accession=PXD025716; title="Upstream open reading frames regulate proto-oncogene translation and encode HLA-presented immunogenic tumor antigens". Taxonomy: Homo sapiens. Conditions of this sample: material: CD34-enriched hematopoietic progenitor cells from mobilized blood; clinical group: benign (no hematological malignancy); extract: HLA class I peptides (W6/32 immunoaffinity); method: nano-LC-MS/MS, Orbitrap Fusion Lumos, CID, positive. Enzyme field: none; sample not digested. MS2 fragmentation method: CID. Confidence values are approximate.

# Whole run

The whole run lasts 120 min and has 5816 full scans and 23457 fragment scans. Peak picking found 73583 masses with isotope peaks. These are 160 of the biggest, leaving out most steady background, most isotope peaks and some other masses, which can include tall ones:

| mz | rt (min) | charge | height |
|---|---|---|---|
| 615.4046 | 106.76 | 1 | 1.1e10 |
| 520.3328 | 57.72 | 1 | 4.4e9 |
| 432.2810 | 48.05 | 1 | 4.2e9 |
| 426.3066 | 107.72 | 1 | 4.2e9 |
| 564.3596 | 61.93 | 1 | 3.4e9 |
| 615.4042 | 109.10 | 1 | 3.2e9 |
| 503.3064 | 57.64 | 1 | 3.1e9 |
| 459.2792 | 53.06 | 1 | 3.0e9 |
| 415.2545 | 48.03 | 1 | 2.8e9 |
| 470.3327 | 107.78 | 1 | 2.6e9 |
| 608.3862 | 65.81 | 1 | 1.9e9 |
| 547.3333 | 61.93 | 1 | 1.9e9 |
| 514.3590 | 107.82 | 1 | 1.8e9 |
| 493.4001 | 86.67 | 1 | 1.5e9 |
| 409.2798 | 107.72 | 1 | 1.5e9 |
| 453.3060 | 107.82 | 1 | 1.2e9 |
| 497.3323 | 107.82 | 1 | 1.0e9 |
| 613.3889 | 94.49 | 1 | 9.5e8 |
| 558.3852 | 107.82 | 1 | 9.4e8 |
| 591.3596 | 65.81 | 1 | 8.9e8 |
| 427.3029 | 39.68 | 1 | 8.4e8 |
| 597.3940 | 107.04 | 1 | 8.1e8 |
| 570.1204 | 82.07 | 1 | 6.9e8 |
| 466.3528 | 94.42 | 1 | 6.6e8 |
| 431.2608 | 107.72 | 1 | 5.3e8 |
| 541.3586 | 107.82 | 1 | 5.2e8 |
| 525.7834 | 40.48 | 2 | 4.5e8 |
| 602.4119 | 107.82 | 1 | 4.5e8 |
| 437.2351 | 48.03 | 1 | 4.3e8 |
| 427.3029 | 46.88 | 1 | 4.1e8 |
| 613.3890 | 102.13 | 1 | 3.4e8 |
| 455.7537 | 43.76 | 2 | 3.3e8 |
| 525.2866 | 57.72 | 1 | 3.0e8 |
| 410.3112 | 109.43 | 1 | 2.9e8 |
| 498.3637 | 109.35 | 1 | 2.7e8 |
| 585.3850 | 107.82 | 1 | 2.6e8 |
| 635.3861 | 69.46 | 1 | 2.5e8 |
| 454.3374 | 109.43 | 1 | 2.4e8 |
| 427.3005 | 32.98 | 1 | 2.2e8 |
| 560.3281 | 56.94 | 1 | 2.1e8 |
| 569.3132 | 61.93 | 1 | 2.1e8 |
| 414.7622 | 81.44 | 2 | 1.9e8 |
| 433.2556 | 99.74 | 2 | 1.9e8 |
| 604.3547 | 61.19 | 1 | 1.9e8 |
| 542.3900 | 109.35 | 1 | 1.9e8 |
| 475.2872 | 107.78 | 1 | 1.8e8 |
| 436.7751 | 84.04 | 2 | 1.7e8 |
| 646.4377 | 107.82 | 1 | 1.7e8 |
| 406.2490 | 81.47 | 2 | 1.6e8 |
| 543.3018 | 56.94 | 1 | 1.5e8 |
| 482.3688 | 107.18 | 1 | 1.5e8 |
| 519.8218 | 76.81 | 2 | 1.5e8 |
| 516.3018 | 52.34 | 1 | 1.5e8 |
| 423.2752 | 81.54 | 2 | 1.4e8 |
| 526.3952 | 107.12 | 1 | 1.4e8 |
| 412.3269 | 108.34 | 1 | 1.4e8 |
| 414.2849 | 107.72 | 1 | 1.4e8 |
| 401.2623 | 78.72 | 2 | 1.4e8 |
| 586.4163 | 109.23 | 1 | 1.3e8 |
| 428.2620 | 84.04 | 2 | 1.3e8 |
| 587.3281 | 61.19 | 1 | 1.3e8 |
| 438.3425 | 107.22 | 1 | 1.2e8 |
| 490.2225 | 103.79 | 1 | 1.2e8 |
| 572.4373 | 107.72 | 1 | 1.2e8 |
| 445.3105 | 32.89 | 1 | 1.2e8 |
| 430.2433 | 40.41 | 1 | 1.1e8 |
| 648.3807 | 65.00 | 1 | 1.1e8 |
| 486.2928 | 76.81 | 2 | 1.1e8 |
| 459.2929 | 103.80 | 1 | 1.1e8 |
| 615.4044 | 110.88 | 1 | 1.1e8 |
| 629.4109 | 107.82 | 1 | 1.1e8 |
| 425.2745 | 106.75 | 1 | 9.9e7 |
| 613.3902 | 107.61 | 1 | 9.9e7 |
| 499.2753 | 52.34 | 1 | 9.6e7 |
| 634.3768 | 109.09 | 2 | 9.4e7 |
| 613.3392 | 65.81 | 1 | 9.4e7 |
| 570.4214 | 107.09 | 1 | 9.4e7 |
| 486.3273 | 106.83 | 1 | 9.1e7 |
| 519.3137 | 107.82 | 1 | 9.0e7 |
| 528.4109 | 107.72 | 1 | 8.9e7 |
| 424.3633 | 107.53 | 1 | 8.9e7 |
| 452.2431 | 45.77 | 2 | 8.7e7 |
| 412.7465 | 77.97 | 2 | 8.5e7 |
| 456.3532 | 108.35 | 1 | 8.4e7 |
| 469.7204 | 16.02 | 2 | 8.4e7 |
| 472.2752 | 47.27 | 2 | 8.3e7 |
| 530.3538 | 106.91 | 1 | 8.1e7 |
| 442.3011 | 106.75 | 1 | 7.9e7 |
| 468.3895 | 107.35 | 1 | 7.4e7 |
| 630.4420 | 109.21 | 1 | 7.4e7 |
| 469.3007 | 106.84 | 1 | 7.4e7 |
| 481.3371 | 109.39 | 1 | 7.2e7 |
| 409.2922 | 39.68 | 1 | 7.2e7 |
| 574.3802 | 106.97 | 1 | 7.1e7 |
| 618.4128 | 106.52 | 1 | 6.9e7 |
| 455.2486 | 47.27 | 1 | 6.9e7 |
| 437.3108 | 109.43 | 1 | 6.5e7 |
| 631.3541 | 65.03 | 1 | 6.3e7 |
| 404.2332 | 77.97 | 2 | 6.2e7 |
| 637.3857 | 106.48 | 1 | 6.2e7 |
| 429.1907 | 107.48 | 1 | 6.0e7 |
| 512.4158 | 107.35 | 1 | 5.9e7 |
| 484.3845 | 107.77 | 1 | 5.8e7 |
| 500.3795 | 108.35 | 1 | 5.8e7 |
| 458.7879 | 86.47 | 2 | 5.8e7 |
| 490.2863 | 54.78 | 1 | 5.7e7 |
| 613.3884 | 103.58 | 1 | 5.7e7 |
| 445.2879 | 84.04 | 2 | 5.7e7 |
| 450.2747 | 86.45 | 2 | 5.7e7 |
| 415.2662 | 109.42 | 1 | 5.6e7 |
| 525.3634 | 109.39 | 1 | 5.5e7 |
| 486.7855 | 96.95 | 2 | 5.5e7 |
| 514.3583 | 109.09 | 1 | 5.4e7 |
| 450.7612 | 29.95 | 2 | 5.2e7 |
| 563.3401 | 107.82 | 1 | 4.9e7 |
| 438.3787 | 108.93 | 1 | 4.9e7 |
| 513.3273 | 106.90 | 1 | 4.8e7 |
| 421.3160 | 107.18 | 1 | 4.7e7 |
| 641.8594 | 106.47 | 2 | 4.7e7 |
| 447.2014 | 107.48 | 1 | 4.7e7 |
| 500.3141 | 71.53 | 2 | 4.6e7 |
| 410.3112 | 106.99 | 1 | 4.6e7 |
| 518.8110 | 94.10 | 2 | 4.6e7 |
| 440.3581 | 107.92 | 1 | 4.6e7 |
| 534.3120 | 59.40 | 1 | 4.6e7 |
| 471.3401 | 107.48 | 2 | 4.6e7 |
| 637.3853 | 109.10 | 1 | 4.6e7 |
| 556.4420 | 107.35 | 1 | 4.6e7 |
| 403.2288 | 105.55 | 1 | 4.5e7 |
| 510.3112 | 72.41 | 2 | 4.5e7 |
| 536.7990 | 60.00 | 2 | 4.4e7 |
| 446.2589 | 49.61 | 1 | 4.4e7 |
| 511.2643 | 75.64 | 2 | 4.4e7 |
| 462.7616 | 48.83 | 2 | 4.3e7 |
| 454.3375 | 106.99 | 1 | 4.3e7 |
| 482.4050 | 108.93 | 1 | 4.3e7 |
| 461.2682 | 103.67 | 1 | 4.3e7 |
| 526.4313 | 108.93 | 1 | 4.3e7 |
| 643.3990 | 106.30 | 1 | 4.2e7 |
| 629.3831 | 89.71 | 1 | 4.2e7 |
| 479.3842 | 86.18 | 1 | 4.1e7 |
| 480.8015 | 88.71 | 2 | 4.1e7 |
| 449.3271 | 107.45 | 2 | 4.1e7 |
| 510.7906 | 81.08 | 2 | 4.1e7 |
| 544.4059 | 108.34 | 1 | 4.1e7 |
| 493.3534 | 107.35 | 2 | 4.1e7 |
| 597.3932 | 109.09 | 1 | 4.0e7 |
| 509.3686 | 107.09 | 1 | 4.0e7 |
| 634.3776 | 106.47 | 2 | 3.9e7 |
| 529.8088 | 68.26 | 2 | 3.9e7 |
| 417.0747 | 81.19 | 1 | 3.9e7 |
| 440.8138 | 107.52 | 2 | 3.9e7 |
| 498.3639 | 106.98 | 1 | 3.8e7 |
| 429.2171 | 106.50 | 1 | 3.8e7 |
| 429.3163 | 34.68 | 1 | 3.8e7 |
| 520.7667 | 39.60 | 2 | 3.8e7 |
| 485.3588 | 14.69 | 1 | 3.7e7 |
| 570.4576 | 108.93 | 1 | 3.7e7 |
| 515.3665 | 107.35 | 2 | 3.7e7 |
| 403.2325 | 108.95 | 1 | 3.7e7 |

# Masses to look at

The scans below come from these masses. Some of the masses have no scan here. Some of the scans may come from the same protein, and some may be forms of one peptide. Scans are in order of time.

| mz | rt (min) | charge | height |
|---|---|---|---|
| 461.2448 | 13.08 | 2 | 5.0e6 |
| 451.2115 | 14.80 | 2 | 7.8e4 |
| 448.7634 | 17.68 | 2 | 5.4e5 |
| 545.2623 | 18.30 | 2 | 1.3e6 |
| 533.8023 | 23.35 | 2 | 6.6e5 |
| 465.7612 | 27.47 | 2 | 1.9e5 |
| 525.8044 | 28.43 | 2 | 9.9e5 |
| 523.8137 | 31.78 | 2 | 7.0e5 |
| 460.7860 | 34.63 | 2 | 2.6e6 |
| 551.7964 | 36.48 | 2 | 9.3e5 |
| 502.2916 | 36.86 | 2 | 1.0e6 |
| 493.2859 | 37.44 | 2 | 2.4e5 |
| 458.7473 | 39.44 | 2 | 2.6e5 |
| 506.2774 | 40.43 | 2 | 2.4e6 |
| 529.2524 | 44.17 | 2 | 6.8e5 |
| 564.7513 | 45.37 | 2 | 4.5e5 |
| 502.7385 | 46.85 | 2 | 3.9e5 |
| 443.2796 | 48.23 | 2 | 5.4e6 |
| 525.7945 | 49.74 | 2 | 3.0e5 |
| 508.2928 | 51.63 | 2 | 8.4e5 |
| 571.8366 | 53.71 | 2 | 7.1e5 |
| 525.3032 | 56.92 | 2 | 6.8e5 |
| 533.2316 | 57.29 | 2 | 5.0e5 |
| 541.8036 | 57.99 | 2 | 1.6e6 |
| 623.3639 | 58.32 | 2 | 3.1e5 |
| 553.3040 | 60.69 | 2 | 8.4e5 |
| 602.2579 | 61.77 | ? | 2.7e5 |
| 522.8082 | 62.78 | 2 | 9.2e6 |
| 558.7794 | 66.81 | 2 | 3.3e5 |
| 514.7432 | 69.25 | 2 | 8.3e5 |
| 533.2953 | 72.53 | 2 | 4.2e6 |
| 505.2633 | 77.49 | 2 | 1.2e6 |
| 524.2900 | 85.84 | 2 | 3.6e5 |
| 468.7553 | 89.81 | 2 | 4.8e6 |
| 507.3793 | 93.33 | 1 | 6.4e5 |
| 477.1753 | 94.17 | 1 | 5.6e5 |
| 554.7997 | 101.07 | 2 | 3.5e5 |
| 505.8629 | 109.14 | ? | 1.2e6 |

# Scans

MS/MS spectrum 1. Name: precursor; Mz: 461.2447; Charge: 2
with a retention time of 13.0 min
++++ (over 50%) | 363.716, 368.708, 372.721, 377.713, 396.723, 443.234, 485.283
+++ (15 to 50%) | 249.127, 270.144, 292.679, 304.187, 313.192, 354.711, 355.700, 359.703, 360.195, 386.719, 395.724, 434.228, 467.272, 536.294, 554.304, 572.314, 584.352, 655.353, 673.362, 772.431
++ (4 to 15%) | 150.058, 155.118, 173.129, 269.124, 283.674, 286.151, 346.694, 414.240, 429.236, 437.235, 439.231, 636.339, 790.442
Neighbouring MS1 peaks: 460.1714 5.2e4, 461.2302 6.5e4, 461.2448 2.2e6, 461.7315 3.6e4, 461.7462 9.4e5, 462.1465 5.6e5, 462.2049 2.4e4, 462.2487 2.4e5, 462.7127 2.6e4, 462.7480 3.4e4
Fragment ions: 150.058 y1+, 249.127 y2+, 636.339 y6+, 396.723 y7++, 286.151 b2+, 485.283 b4+, 572.314 b5+, 673.362 b6+, 772.431 b7+, 386.719 b7++, 269.124 b2-NH3+, 467.272 b4-H2O+, 554.304 b5-H2O+, 655.353 b6-H2O+, 377.713 b7-H2O++
Call: ERAKSTVM [99%]
Source protein: Small integral membrane protein 24 (SMIM24, O75264)

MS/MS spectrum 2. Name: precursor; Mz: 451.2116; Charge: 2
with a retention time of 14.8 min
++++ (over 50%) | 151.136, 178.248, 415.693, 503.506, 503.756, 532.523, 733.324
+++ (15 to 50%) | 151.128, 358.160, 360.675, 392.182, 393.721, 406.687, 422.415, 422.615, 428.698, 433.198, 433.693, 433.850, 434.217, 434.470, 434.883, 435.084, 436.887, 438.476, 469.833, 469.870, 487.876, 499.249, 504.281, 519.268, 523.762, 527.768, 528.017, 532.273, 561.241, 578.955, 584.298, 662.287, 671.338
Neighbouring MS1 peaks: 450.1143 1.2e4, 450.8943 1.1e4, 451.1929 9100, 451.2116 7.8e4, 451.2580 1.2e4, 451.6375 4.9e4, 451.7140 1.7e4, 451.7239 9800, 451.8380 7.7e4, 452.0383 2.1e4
Fragment ions: 561.241 y5+, 662.287 y6+, 733.324 y7+, 415.693 y8++, 360.675 b8++, 358.160 y7-H2O++, 406.687 y8-H2O++
Call: APATGAHNY [99%]
Source protein: U5 small nuclear ribonucleoprotein 200 kDa helicase (SNRNP200, O75643)

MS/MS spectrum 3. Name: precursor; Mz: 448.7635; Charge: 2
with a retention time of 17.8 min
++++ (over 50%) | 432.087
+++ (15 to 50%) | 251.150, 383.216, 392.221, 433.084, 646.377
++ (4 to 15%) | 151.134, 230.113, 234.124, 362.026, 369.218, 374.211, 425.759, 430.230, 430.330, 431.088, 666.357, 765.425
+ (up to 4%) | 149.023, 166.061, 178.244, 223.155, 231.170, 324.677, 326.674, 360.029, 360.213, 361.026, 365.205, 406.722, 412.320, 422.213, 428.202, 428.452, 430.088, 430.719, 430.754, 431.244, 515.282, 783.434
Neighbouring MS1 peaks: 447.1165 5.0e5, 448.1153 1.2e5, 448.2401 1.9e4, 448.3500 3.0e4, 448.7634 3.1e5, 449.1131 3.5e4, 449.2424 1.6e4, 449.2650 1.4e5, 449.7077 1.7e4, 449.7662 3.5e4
Fragment ions: 231.170 y2+, 360.213 y3+, 646.377 y6+, 783.434 y7+, 392.221 y7++, 251.150 b2+, 666.357 b6+, 765.425 b7+, 383.216 b7++, 324.677 b6-H2O++, 374.211 b7-H2O++, 223.155 a2+
Call: IHKASEVL [99%]
Source protein: Cancer-related nucleoside-triphosphatase (NTPCR, Q9BSD7)

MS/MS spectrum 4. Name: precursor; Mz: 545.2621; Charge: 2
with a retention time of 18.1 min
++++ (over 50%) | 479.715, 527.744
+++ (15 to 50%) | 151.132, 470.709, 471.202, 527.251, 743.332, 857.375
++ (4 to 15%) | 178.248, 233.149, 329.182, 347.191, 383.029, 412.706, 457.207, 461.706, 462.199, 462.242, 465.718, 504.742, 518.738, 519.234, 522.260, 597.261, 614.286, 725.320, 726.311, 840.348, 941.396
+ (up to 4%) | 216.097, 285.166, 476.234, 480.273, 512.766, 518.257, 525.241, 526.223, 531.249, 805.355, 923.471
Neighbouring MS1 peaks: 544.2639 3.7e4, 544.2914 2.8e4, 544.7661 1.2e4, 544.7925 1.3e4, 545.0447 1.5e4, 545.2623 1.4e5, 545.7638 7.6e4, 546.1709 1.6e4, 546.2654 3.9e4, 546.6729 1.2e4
Fragment ions: 233.149 y2+, 347.191 y3+, 476.234 y4+, 805.355 y7+, 285.166 b2+, 614.286 b5+, 743.332 b6+, 857.375 b7+, 479.715 b8++, 329.182 y3-H2O+, 525.241 b4-H2O+, 526.223 b4-NH3+, 597.261 b5-NH3+, 725.320 b6-H2O+, 840.348 b7-NH3+, 941.396 b8-NH3+, 470.709 b8-H2O++, 471.202 b8-NH3++, 216.097 int NT
Call: QREEAENTL [99%]
Source protein: Vimentin (VIM, P08670)

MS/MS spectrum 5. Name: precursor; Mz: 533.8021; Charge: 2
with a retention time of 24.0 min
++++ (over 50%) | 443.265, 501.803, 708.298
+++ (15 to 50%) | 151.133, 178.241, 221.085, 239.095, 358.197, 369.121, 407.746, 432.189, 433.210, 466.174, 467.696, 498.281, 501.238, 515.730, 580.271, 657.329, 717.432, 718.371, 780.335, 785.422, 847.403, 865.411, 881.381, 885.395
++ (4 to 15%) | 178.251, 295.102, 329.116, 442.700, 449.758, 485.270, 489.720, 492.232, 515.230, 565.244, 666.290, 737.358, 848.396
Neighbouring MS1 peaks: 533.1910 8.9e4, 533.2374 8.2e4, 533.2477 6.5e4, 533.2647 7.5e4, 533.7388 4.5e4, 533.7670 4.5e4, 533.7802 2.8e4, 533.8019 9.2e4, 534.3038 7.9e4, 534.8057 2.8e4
Fragment ions: 657.329 y5+, 785.422 y6+, 449.758 y7++, 498.281 y8++, 443.265 b8++, 501.803 precursor-CH4SO++
Call: APLKSKM(ox)IY [90%]
Source protein: Cofilin-1 (CFL1, P23528) (or a close relative)

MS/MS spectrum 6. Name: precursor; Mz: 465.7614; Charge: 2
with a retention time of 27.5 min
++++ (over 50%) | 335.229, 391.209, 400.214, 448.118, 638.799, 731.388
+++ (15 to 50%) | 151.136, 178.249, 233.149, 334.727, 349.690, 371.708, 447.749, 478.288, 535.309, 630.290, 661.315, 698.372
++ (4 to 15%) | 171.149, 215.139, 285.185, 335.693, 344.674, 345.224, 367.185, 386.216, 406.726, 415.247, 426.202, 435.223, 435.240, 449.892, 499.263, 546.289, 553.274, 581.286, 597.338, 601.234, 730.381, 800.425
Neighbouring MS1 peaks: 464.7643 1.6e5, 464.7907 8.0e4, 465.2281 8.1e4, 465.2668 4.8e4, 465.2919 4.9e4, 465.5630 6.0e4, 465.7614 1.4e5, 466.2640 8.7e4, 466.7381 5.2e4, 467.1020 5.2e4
Fragment ions: 233.149 y2+, 478.288 b4+, 535.309 b5+, 698.372 b6+, 349.690 b6++, 400.214 b7++, 215.139 y2-H2O+, 435.223 y4-H2O+, 391.209 b7-H2O++
Call: ARHLGYTL [99%]
Source protein: E3 ubiquitin-protein ligase HUWE1 (HUWE1, Q7Z6Z7)

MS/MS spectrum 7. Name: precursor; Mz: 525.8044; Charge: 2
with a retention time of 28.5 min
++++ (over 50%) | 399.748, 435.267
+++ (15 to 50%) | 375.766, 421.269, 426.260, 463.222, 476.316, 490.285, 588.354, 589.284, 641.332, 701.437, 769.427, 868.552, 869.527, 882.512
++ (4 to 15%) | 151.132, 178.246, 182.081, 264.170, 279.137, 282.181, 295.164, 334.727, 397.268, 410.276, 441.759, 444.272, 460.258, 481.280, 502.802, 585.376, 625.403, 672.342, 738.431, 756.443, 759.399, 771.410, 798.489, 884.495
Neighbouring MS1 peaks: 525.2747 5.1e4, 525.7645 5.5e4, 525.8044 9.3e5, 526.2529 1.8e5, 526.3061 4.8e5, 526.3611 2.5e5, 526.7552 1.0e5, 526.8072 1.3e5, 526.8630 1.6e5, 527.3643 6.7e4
Relative to scan 5, the neutral mass is about 16.00 Da lighter. Moved by the same mass, divided by the ion's charge: scan 5's b8++ to 435.267, y5+ to 641.332, y6+ to 769.427, y7++ to 441.759, y8++ to 490.285.
Fragment ions: 182.081 y1+, 295.164 y2+, 641.332 y5+, 769.427 y6+, 882.512 y7+, 441.759 y7++, 490.285 y8++, 282.181 b3+, 410.276 b4+, 625.403 b6+, 756.443 b7+, 869.527 b8+, 435.267 b8++, 481.280 y8-H2O++, 264.170 b3-H2O+, 738.431 b7-H2O+, 426.260 b8-H2O++, 460.258 int SKMI
Call: APLKSKMIY [99%]
Source protein: Cofilin-1 (CFL1, P23528) (or a close relative)

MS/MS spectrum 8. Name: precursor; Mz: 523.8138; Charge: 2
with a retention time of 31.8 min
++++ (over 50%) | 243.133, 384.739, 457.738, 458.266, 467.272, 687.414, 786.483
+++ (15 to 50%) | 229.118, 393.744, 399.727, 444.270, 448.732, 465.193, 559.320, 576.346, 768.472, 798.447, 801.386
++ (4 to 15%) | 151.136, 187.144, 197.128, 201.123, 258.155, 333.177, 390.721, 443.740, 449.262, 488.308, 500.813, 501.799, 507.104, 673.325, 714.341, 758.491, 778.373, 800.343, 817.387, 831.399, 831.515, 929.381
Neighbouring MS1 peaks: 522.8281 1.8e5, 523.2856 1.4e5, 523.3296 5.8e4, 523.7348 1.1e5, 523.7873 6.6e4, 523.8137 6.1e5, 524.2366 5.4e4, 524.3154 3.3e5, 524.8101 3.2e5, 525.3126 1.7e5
Fragment ions: 488.308 y4+, 258.155 b2+, 559.320 b5+, 687.414 b6+, 786.483 b7+, 393.744 b7++, 458.266 b8++, 243.133 y2-H2O+, 768.472 b7-H2O+, 384.739 b7-H2O++, 449.262 b8-H2O++, 758.491 a7+, 201.123 int VE-CO, 229.118 int VE
Call: TRSTLKVEL [99%]
Source protein: U5 small nuclear ribonucleoprotein 200 kDa helicase (SNRNP200, O75643)

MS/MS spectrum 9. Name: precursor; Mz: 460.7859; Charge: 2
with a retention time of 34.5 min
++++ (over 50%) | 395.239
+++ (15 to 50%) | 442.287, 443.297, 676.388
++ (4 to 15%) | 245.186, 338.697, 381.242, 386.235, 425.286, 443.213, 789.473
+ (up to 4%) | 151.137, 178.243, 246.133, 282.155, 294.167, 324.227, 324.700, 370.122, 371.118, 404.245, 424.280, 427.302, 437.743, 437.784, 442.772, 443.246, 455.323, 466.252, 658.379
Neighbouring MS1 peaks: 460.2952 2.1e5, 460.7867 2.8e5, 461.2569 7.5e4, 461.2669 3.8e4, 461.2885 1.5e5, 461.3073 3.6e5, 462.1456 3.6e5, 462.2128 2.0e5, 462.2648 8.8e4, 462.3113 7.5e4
Fragment ions: 245.186 y2+, 455.323 y4+, 294.167 b2+, 466.252 b4+, 282.155 b5++, 676.388 b6+, 338.697 b6++, 789.473 b7+, 395.239 b7++, 658.379 b6-H2O+, 386.235 b7-H2O++, 324.227 int PLL
Call: HRTAPLLL [99%]
Source protein: Nuclear pore complex protein Nup160 (NUP160, Q12769)

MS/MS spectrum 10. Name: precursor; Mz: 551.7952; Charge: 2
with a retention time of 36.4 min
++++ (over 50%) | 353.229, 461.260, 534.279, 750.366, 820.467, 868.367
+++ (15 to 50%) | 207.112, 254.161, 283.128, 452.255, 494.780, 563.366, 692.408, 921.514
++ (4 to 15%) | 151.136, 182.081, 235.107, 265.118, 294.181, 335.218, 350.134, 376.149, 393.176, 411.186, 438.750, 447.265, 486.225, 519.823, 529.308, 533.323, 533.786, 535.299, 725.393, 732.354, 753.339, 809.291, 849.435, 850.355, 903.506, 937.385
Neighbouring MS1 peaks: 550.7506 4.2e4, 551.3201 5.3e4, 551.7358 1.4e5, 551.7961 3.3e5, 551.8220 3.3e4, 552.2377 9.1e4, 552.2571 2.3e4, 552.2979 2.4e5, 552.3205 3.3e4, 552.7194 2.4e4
Fragment ions: 182.081 y1+, 283.128 y2+, 411.186 y3+, 750.366 y6+, 849.435 y7+, 254.161 b2+, 353.229 b3+, 563.366 b5+, 692.408 b6+, 820.467 b7+, 921.514 b8+, 461.260 b8++, 265.118 y2-H2O+, 393.176 y3-H2O+, 732.354 y6-H2O+, 335.218 b3-H2O+, 903.506 b8-H2O+, 452.255 b8-H2O++, 294.181 int PVP
Call: RPVPLEQTY [90%]
Source protein: U5 small nuclear ribonucleoprotein 200 kDa helicase (SNRNP200, O75643)

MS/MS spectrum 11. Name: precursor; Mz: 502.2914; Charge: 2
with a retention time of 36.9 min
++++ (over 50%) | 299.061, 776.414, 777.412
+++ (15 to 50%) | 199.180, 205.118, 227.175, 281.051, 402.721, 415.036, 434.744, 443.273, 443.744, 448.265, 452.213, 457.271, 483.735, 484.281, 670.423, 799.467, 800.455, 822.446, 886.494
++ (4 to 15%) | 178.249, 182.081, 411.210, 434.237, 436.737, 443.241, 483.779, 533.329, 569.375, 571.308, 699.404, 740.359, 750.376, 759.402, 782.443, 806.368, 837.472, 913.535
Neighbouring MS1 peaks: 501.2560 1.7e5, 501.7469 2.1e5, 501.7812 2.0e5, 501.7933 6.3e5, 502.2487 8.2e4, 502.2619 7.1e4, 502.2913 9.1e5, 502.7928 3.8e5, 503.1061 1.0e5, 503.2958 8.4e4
Fragment ions: 205.118 y2+, 777.412 y7+, 227.175 b2+, 569.375 b5+, 670.423 b6+, 799.467 b7+, 886.494 b8+, 759.402 y7-H2O+, 782.443 b7-NH3+, 434.744 b8-H2O++, 199.180 a2+
Call: ILSRVTESV [99%]
Source protein: Nuclear pore complex protein Nup153 (NUP153, P49790)
Probably co-isolated: LLDQTKTLA/2 at m/z 501.79, with 533.329 y5+, 571.308 b5+, 699.404 b6+, 776.414 y7+, 800.455 b7+, 913.535 b8+

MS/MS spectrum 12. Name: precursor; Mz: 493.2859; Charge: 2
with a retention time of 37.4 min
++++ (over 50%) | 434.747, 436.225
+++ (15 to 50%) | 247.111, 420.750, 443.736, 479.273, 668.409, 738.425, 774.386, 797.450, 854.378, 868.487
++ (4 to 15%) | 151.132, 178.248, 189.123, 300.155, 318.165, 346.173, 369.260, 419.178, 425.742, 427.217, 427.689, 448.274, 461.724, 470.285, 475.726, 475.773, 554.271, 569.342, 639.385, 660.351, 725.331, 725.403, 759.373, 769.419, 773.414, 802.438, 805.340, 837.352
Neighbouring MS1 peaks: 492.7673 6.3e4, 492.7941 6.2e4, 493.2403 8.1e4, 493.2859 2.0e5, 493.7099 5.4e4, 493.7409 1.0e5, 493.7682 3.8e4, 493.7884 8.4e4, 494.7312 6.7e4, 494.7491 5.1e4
Fragment ions: 189.123 y2+, 318.165 y3+, 773.414 y7+, 369.260 b3+, 569.342 b5+, 668.409 b6+, 797.450 b7+, 868.487 b8+, 434.747 b8++, 300.155 y3-H2O+, 425.742 b8-H2O++
Call: VLREAVEAV [99%]
Source protein: LIX1-like protein (LIX1L, Q8IVB5)

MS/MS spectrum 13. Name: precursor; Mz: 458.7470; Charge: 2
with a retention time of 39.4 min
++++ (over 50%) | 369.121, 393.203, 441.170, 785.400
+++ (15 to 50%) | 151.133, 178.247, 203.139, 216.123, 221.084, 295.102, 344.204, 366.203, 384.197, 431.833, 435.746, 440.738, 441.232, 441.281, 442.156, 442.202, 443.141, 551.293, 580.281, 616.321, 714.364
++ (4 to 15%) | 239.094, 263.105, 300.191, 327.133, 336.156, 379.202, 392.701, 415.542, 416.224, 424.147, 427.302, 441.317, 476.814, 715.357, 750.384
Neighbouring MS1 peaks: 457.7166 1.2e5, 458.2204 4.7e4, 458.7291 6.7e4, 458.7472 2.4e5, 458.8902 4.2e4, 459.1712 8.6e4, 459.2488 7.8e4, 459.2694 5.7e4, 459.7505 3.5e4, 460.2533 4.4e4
Fragment ions: 203.139 y2+, 366.203 y3+, 551.293 b5+, 714.364 b6+, 785.400 b7+, 393.203 b7++, 384.197 b7-H2O++
Call: VLHNSYAL [85%]
Source protein: Uncharacterized protein KIAA2013 (KIAA2013, Q8IYS2)

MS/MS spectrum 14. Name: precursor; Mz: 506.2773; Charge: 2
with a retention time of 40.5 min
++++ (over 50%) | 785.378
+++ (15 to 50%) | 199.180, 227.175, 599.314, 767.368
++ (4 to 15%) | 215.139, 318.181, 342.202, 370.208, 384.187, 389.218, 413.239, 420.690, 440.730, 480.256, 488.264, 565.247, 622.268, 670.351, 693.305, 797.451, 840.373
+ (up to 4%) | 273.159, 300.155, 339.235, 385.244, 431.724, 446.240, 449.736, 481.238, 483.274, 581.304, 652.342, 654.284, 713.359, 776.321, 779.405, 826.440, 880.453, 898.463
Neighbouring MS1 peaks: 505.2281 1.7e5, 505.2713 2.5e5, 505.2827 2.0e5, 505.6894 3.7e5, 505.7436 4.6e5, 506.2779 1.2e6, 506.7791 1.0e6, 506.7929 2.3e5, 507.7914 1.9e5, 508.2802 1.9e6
Fragment ions: 370.208 y3+, 599.314 y5+, 670.351 y6+, 785.378 y7+, 898.463 y8+, 449.736 y8++, 227.175 b2+, 342.202 b3+, 413.239 b4+, 779.405 b7+, 880.453 b8+, 440.730 b8++, 215.139 y2-H2O+, 480.256 y4-H2O+, 481.238 y4-NH3+, 581.304 y5-H2O+, 652.342 y6-H2O+, 767.368 y7-H2O+, 384.187 y7-H2O++, 431.724 b8-H2O++, 199.180 a2+, 385.244 a4+, 300.155 int LDA
Call: LLDATQHTL [99%]
Source protein: Arf-GAP with coiled-coil, ANK repeat and PH domain-containing protein 1 (ACAP1, Q15027)

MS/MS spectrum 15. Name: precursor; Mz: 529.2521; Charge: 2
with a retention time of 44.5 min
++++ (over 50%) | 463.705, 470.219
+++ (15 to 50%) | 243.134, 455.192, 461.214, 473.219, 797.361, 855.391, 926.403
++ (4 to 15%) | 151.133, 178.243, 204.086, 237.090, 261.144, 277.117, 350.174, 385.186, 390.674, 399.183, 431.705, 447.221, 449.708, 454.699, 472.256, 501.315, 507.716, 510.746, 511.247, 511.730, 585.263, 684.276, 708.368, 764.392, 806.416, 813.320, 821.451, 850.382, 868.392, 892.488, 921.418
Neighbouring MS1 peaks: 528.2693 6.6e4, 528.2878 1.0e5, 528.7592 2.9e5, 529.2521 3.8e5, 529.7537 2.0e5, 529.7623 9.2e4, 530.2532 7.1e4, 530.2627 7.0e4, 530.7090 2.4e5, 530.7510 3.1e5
Fragment ions: 261.144 y2+, 684.276 b6+, 797.361 b7+, 399.183 b7++, 926.403 b8+, 463.705 b8++, 243.134 y2-H2O+, 390.674 b7-NH3++, 454.699 b8-H2O++, 455.192 b8-NH3++
Call: IHDGM(ox)NLEL [90%]
Source protein: Ubiquitin-like protein 5 (UBL5, Q9BZL1)

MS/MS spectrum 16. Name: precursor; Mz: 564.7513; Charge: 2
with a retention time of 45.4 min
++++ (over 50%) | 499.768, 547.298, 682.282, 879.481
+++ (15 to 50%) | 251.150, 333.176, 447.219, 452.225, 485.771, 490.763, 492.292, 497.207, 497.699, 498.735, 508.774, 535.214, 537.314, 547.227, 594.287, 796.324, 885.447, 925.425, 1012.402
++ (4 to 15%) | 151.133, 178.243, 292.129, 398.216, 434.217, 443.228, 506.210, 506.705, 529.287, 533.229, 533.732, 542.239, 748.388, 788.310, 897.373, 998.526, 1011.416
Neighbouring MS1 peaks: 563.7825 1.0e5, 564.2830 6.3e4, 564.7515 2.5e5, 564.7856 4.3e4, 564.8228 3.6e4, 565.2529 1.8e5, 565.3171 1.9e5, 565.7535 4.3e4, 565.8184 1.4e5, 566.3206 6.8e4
Fragment ions: 333.176 y3+, 447.219 y4+, 594.287 y5+, 292.129 b2+, 535.214 b4+, 682.282 b5+, 796.324 b6+, 897.373 b7+, 1011.416 b8+
Call: YQNEFNTNV [99%]
Source protein: Plexin-D1 (PLXND1, Q9Y4D7)
Probably co-isolated: IHFKETEIL/2 at m/z 565.32, with 251.150 b2+, 398.216 b3+, 879.481 y7+, 885.447 b7+, 998.526 b8+

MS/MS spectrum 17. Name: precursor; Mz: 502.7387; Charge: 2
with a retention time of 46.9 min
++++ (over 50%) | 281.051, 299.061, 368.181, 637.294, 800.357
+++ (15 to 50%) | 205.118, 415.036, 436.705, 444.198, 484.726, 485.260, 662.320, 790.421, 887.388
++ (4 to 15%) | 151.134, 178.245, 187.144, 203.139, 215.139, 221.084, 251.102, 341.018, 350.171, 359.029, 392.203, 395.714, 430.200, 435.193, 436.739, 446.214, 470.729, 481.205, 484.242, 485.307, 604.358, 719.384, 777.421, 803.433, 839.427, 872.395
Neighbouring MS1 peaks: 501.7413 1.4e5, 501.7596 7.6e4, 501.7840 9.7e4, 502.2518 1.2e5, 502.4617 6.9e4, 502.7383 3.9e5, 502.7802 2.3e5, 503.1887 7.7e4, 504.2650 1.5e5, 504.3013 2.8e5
Fragment ions: 205.118 y2+, 368.181 y3+, 481.205 b4+, 637.294 b6+, 800.357 b7+, 887.388 b8+, 444.198 b8++, 350.171 y3-H2O+, 435.193 b8-H2O++
Call: DHDIGVYSV [99%]
Source protein: Immunoglobulin iota chain (VPREB1, P12018)
Probably co-isolated: TLADLVHHV/2 at m/z 502.78, with 215.139 b2+, 392.203 y3+, 604.358 y5+, 719.384 y6+, 790.421 y7+

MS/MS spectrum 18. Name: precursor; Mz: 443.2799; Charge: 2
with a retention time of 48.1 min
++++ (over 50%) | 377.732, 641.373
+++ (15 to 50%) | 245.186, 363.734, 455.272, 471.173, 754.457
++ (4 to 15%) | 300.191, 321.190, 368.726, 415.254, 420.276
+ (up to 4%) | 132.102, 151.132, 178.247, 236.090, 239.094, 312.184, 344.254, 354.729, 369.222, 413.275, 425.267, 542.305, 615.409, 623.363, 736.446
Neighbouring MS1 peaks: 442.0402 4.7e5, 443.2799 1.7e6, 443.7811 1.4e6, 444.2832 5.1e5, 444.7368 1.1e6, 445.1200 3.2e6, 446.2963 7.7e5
Fragment ions: 132.102 y1+, 245.186 y2+, 344.254 y3+, 615.409 y6+, 455.272 b4+, 542.305 b5+, 641.373 b6+, 321.190 b6++, 754.457 b7+, 377.732 b7++, 413.275 y4-H2O+, 623.363 b6-H2O+, 312.184 b6-H2O++, 736.446 b7-H2O+, 368.726 b7-H2O++, 369.222 b7-NH3++, 300.191 int ISV
Call: NRAISVIL [99%]
Source protein: HMG box-containing protein 1 (HBP1, O60381)

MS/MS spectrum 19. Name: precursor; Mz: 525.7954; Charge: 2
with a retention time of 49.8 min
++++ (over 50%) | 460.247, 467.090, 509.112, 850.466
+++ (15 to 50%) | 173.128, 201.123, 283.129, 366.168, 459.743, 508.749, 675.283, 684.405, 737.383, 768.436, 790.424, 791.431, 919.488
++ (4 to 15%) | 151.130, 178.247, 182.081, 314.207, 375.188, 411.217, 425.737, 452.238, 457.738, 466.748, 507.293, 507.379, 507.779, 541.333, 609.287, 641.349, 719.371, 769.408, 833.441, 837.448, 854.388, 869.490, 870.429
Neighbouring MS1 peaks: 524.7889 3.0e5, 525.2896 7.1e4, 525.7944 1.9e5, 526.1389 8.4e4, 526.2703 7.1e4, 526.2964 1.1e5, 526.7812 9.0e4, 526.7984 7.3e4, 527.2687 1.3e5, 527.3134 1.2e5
Fragment ions: 609.287 y5+, 737.383 y6+, 850.466 y7+, 425.737 y7++, 201.123 b2+, 314.207 b3+, 791.431 b7+, 919.488 b8+, 460.247 b8++, 719.371 y6-H2O+, 833.441 y7-NH3+, 173.128 a2+
Call: SLLKEGYQL [99%]
Source protein: Probable helicase senataxin (SETX, Q7Z333)

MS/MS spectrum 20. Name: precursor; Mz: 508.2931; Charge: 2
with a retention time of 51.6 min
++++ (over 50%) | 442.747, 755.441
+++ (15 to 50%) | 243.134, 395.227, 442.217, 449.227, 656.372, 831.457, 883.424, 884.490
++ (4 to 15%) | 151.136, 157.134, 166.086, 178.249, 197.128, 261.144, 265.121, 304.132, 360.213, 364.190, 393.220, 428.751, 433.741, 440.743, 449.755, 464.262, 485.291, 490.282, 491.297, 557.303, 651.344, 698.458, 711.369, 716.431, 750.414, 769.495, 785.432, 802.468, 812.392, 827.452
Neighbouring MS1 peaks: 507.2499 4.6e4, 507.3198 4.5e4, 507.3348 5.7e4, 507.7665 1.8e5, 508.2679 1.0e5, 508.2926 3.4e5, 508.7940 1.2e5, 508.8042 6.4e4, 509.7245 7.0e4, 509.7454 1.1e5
Fragment ions: 261.144 y2+, 360.213 y3+, 716.431 y6+, 831.457 y7+, 557.303 b5+, 656.372 b6+, 755.441 b7+, 884.490 b8+, 442.747 b8++, 243.134 y2-H2O+, 464.262 y8-NH3++, 433.741 b8-H2O++, 157.134 a2+
Call: ALDTRVVEL [98%]
Source protein: C-type lectin domain family 11 member A (CLEC11A, Q9Y240)

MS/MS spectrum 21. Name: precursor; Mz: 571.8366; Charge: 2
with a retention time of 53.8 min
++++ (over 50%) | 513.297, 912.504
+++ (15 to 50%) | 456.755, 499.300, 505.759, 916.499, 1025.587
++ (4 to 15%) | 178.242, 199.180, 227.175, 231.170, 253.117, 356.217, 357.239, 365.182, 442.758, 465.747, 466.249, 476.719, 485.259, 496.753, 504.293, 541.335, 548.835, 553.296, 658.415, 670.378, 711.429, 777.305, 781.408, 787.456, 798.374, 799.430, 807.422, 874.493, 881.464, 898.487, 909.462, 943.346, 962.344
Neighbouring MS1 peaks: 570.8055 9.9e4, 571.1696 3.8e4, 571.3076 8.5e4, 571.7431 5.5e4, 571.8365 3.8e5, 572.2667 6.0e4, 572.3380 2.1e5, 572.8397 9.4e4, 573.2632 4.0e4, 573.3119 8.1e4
Fragment ions: 231.170 y2+, 658.415 y6+, 787.456 y7+, 916.499 y8+, 227.175 b2+, 356.217 b3+, 485.259 b4+, 670.378 b6+, 912.504 b8+, 456.755 b8++, 1025.587 b9+, 513.297 b9++, 898.487 y8-H2O+, 781.408 b7-H2O+, 504.293 b9-H2O++, 199.180 a2+
Call: ILEEGKEILV [99%]
Source protein: Cofilin-1 (CFL1, P23528)

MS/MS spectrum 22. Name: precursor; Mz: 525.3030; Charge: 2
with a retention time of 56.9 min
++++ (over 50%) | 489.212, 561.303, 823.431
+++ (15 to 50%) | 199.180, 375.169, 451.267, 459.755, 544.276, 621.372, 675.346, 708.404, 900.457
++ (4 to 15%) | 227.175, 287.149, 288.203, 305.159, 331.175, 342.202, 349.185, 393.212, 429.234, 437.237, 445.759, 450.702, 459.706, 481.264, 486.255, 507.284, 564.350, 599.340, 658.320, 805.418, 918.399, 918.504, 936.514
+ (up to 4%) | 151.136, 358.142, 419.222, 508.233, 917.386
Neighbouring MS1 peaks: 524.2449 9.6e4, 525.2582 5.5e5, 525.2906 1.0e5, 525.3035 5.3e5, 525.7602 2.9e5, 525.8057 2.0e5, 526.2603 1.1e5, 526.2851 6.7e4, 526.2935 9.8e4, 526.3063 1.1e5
Fragment ions: 288.203 y2+, 451.267 y3+, 564.350 y4+, 621.372 y5+, 708.404 y6+, 823.431 y7+, 936.514 y8+, 227.175 b2+, 342.202 b3+, 429.234 b4+, 486.255 b5+, 599.340 b6+, 918.504 b8+, 459.755 b8++, 805.418 y7-H2O+, 199.180 a2+
Call: ILDSGIYRI [99%]
Source protein: BLOC-2 complex member HPS5 (HPS5, Q9UPZ3)
Probably co-isolated: YLGNINPQM/2 at m/z 525.26, with 375.169 y3+, 489.212 y4+, 561.303 b5+, 675.346 b6+, 900.457 b8+

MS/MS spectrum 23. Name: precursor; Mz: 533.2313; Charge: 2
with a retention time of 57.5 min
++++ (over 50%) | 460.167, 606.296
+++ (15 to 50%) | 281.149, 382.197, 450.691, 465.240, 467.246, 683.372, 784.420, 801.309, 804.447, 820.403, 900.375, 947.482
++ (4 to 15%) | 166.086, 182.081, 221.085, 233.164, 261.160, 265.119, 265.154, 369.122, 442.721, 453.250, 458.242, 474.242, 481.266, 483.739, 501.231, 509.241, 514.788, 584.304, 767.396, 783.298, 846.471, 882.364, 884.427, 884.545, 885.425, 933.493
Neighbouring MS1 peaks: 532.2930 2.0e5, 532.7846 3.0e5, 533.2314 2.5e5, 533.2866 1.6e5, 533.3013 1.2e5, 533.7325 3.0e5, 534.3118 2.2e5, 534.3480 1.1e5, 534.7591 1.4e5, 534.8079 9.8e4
Fragment ions: 166.086 y1+, 265.154 y2+, 509.241 y4+, 606.296 y5+, 460.167 b4+, 801.309 b7+, 900.375 b8+, 783.298 b7-H2O+, 882.364 b8-H2O+, 501.231 precursor-CH4SO++
Call: NTDEPPM(ox)VF [99%]
Source protein: Ubiquitin carboxyl-terminal hydrolase 14 (USP14, P54578)

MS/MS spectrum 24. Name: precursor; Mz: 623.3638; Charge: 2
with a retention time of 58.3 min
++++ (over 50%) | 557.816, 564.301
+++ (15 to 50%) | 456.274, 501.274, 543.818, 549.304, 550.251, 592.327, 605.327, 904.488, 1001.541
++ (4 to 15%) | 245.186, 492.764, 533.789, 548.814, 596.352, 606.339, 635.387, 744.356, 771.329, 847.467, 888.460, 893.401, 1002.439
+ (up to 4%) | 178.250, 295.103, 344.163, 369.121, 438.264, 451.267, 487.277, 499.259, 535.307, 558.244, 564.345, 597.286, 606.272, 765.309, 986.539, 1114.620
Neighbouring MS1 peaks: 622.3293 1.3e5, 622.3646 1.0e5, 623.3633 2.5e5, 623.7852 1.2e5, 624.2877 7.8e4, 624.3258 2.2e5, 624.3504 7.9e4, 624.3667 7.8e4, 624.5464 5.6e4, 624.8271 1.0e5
Fragment ions: 245.186 y2+, 888.460 b7+, 1001.541 b8+, 501.274 b8++, 1114.620 b9+, 557.816 b9++, 492.764 b8-NH3++, 548.814 b9-H2O++, 549.304 b9-NH3++, 499.259 int QQNK
Call: FLEQQNKILL [45%]
Source protein: Vimentin (VIM, P08670), if the peptide is right
Probably co-isolated: FPEEFDKTSF/2 at m/z 623.78, with 597.286 y5+, 744.356 y6+, 765.309 b6+, 893.401 b7+, 1002.439 y8+

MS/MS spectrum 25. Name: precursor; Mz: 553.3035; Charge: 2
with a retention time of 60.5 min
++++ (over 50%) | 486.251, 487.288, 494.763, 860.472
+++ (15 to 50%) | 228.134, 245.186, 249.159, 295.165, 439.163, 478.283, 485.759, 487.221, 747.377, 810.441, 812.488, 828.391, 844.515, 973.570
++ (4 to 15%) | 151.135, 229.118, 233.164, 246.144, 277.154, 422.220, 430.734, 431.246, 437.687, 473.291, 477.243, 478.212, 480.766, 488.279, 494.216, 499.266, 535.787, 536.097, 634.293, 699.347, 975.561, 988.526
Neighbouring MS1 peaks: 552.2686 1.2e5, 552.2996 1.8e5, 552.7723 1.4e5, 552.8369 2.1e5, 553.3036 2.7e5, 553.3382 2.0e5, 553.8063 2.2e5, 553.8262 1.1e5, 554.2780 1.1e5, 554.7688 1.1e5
Fragment ions: 246.144 y2+, 634.293 b5+, 747.377 b6+, 430.734 b7++, 988.526 b8+, 494.763 b8++, 228.134 y2-H2O+, 229.118 y2-NH3+, 422.220 b7-NH3++, 485.759 b8-H2O++, 486.251 b8-NH3++
Call: TRDFNLLQV [99%]
Source protein: Cytokine-like protein 1 (CYTL1, Q9NRR1)

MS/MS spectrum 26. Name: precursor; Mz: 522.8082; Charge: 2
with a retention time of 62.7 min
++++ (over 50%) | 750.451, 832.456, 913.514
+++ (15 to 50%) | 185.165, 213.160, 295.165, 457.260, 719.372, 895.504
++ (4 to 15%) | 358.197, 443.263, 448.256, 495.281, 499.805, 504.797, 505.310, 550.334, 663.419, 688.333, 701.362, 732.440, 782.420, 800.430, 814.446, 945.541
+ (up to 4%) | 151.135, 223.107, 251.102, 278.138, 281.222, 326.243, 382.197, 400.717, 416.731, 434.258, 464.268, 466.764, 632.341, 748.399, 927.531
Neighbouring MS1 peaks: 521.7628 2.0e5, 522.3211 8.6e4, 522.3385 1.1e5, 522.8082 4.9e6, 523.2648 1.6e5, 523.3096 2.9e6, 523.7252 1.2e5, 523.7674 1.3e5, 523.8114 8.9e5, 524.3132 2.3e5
Fragment ions: 295.165 y2+, 382.197 y3+, 495.281 y4+, 632.341 y5+, 719.372 y6+, 832.456 y7+, 416.731 y7++, 945.541 y8+, 213.160 b2+, 326.243 b3+, 550.334 b5+, 663.419 b6+, 750.451 b7+, 913.514 b8+, 457.260 b8++, 701.362 y6-H2O+, 814.446 y7-H2O+, 927.531 y8-H2O+, 464.268 y8-H2O++, 732.440 b7-H2O+, 895.504 b8-H2O+, 448.256 b8-H2O++, 185.165 a2+, 223.107 int SY-CO, 251.102 int SY
Call: VLLSHLSYL [99%]
Source protein: Friend leukemia integration 1 transcription factor (FLI1, Q01543)

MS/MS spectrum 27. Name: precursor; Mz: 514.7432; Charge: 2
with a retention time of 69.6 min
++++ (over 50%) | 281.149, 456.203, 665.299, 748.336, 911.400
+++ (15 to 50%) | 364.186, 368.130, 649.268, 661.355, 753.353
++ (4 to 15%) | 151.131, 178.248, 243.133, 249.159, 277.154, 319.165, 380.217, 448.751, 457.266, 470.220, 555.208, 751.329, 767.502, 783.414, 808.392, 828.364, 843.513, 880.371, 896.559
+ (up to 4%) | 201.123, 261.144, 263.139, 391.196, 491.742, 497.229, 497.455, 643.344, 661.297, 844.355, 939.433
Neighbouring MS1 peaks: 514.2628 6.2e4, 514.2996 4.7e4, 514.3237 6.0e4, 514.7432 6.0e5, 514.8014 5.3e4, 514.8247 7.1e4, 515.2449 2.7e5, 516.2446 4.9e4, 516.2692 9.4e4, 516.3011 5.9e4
Fragment ions: 281.149 y2+, 380.217 y3+, 844.355 y7+, 649.268 b6+, 748.336 b7+, 911.400 b8+, 263.139 y2-H2O+, 939.433 y8-H2O+
Call: ALMADM(ox)VYV [50%]; ALM(ox)ADMVYV [45%]
Source protein: U5 small nuclear ribonucleoprotein 200 kDa helicase (SNRNP200, O75643)
Probably co-isolated: SLYPSIM(ox)MA/2 at m/z 514.74, with 201.123 b2+, 364.186 b3+, 368.130 y3+, 661.355 b6+, 665.299 y6+, 808.392 b7+, 828.364 y7+

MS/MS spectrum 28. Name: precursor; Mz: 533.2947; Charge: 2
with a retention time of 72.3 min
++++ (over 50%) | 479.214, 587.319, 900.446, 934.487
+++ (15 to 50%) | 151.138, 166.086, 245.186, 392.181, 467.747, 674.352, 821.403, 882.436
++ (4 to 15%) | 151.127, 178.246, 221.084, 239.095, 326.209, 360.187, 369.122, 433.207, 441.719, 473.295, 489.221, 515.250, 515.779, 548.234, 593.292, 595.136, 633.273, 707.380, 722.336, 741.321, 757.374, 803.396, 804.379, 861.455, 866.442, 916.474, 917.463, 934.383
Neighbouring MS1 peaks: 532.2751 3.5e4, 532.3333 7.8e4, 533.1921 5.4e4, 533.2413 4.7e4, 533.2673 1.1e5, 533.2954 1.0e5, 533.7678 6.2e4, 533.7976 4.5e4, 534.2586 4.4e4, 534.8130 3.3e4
Fragment ions: 245.186 y2+, 473.295 y4+, 593.292 b5+, 722.336 b6+, 821.403 b7+, 934.487 b8+, 360.187 b3-H2O+, 803.396 b7-H2O+, 804.379 b7-NH3+, 916.474 b8-H2O+, 917.463 b8-NH3+
Call: TLYNTEVLL [99%]
Source protein: Friend leukemia integration 1 transcription factor (FLI1, Q01543)
Probably co-isolated: LPTFQSPEF/2 at m/z 533.27, with 166.086 y1+, 392.181 y3+, 479.214 y4+, 587.319 b5+, 674.352 b6+, 900.446 b8+

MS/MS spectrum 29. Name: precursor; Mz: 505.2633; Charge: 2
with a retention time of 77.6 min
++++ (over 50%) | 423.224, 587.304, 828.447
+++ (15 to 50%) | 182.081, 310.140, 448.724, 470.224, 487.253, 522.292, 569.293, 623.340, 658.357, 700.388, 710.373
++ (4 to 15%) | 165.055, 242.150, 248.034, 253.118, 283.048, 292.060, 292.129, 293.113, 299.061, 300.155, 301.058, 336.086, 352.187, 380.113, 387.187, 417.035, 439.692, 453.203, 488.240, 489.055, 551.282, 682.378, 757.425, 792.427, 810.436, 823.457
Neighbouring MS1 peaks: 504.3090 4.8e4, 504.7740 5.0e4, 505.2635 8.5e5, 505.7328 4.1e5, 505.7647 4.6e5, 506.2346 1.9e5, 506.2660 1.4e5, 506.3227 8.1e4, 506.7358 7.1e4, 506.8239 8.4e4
Fragment ions: 182.081 y1+, 310.140 y2+, 423.224 y3+, 522.292 y4+, 623.340 y5+, 710.373 y6+, 823.457 y7+, 300.155 b3+, 387.187 b4+, 488.240 b5+, 587.304 b6+, 700.388 b7+, 828.447 b8+, 292.129 y2-H2O+, 293.113 y2-NH3+, 470.224 b5-H2O+, 569.293 b6-H2O+, 682.378 b7-H2O+, 810.436 b8-H2O+, 242.150 int LQ
Call: DALSTVLQY [99%]
Source protein: Eukaryotic translation initiation factor 3 subunit F (EIF3F, O00303)

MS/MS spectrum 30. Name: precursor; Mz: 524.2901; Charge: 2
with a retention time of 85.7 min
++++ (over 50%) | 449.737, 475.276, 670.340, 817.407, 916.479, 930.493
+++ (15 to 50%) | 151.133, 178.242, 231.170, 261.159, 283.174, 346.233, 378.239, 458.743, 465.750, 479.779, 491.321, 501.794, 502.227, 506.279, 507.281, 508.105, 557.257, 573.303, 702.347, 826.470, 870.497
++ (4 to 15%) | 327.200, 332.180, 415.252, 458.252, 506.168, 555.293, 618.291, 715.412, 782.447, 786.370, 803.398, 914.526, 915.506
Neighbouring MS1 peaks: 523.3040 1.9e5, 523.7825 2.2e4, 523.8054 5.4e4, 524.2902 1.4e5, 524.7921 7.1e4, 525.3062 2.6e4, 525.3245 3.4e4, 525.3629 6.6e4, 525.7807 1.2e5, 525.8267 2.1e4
Fragment ions: 231.170 y2+, 378.239 y3+, 491.321 y4+, 557.257 b5+, 670.340 b6+, 817.407 b7+, 930.493 b8+
Call: ALDEQLFLV [98%]
Source protein: Janus kinase and microtubule-interacting protein 2 (JAKMIP2, Q96AA8)
Probably co-isolated: WLSSVETLL/2 at m/z 524.29, with 346.233 y3+, 475.276 y4+, 573.303 b5+, 702.347 b6+, 803.398 b7+, 916.479 b8+

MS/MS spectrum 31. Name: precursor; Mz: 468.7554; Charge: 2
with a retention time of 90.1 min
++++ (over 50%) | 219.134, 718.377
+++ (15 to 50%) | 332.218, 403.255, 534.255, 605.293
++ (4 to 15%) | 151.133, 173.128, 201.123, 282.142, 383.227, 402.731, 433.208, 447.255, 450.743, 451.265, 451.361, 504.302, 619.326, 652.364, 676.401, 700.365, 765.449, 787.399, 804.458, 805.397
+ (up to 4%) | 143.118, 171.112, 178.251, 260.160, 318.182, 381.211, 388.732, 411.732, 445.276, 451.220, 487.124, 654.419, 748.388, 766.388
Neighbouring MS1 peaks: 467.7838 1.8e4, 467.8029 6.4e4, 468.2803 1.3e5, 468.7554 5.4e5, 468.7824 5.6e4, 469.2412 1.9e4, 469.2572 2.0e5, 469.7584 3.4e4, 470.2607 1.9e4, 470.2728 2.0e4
Fragment ions: 219.134 y2+, 332.218 y3+, 403.255 y4+, 504.302 y5+, 619.326 y6+, 171.112 b2+, 318.182 b3+, 433.208 b4+, 534.255 b5+, 605.293 b6+, 718.377 b7+, 201.123 y2-H2O+, 748.388 y7-H2O+, 700.365 b7-H2O+, 787.399 b8-H2O+, 143.118 a2+
Call: GLFDTAISL [99%]
Source protein: Nuclear pore complex protein Nup160 (NUP160, Q12769)

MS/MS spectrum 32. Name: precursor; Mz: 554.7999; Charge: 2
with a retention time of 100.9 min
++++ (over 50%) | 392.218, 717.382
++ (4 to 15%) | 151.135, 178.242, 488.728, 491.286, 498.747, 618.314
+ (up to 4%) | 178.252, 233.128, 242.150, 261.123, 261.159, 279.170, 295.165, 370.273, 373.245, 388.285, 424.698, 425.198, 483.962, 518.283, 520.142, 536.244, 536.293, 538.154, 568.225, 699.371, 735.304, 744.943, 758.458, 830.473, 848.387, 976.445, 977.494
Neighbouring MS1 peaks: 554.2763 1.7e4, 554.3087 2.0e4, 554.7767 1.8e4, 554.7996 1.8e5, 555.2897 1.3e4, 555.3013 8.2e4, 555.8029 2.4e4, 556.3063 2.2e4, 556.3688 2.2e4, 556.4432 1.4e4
Fragment ions: 295.165 y2+, 392.218 y3+, 491.286 y4+, 261.159 b2+, 618.314 b5+, 717.382 b6+, 977.494 b8+, 699.371 b6-H2O+, 233.128 int PY-CO, 261.123 int PY
Call: FLEDLVPYL [99%]
Source protein: Conserved oligomeric Golgi complex subunit 8 (COG8, Q96MW5)

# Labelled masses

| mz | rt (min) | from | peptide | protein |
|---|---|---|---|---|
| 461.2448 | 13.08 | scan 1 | ERAKSTVM | SMIM24 |
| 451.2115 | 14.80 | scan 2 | APATGAHNY | SNRNP200 |
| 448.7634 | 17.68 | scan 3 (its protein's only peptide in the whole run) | IHKASEVL | NTPCR (rests on one peptide) |
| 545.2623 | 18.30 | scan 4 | QREEAENTL | VIM |
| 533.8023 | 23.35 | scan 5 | APLKSKM(ox)IY | CFL1 (or a close relative) |
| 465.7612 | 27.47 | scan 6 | ARHLGYTL | HUWE1 |
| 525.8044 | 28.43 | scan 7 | APLKSKMIY | CFL1 (or a close relative) |
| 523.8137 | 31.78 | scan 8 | TRSTLKVEL | SNRNP200 |
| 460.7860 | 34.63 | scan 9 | HRTAPLLL | NUP160 |
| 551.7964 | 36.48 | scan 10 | RPVPLEQTY | SNRNP200 |
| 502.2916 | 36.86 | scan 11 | ILSRVTESV | NUP153 |
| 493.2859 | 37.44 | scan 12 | VLREAVEAV | LIX1L |
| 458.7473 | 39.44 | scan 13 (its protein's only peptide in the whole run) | VLHNSYAL | KIAA2013 (rests on one peptide) |
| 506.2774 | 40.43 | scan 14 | LLDATQHTL | ACAP1 |
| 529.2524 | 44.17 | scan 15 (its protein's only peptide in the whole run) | IHDGM(ox)NLEL | UBL5 (rests on one peptide) |
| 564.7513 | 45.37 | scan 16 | YQNEFNTNV | PLXND1 |
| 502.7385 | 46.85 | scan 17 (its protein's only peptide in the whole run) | DHDIGVYSV | VPREB1 (rests on one peptide) |
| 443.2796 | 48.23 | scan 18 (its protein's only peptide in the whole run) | NRAISVIL | HBP1 (rests on one peptide) |
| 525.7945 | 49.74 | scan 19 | SLLKEGYQL | SETX |
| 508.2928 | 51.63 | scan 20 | ALDTRVVEL | CLEC11A |
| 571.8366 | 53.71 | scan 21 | ILEEGKEILV | CFL1 |
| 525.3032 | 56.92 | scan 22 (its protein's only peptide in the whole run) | ILDSGIYRI | HPS5 (rests on one peptide) |
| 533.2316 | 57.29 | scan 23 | NTDEPPM(ox)VF | USP14 |
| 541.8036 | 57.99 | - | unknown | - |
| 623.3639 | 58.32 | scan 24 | FLEQQNKILL (only a guess) | VIM, if the peptide is right |
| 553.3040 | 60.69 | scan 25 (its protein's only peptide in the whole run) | TRDFNLLQV | CYTL1 (rests on one peptide) |
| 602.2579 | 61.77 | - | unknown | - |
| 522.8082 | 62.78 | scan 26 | VLLSHLSYL | FLI1 |
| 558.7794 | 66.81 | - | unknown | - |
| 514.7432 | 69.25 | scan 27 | ALMADM(ox)VYV (site uncertain) | SNRNP200 |
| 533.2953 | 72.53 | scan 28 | TLYNTEVLL | FLI1 |
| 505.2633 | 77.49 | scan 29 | DALSTVLQY | EIF3F |
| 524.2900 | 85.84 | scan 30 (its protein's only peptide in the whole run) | ALDEQLFLV | JAKMIP2 (rests on one peptide) |
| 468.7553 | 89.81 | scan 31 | GLFDTAISL | NUP160 |
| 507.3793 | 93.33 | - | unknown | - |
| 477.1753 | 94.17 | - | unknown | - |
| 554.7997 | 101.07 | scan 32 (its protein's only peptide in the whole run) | FLEDLVPYL | COG8 (rests on one peptide) |
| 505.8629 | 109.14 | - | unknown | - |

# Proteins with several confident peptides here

- Scans 2, 8, 10 and 27: 4 peptides of U5 small nuclear ribonucleoprotein 200 kDa helicase (SNRNP200, O75643). These scans cover residues 681-689, 1076-1084, 1194-1202 and 2096-2104 of its 2136 residues.
- Scans 5, 7 and 21: 2 peptides of Cofilin-1 (CFL1, P23528). These scans cover residues 48-57 and 109-117 of its 166 residues. 1 of the peptides could also come from a close relative.
- Scans 9 and 31: 2 peptides of Nuclear pore complex protein Nup160 (NUP160, Q12769). These scans cover residues 764-771 and 1223-1231 of its 1436 residues.
- Scans 26 and 28: 2 peptides of Friend leukemia integration 1 transcription factor (FLI1, Q01543). These scans cover residues 180-194 of its 452 residues.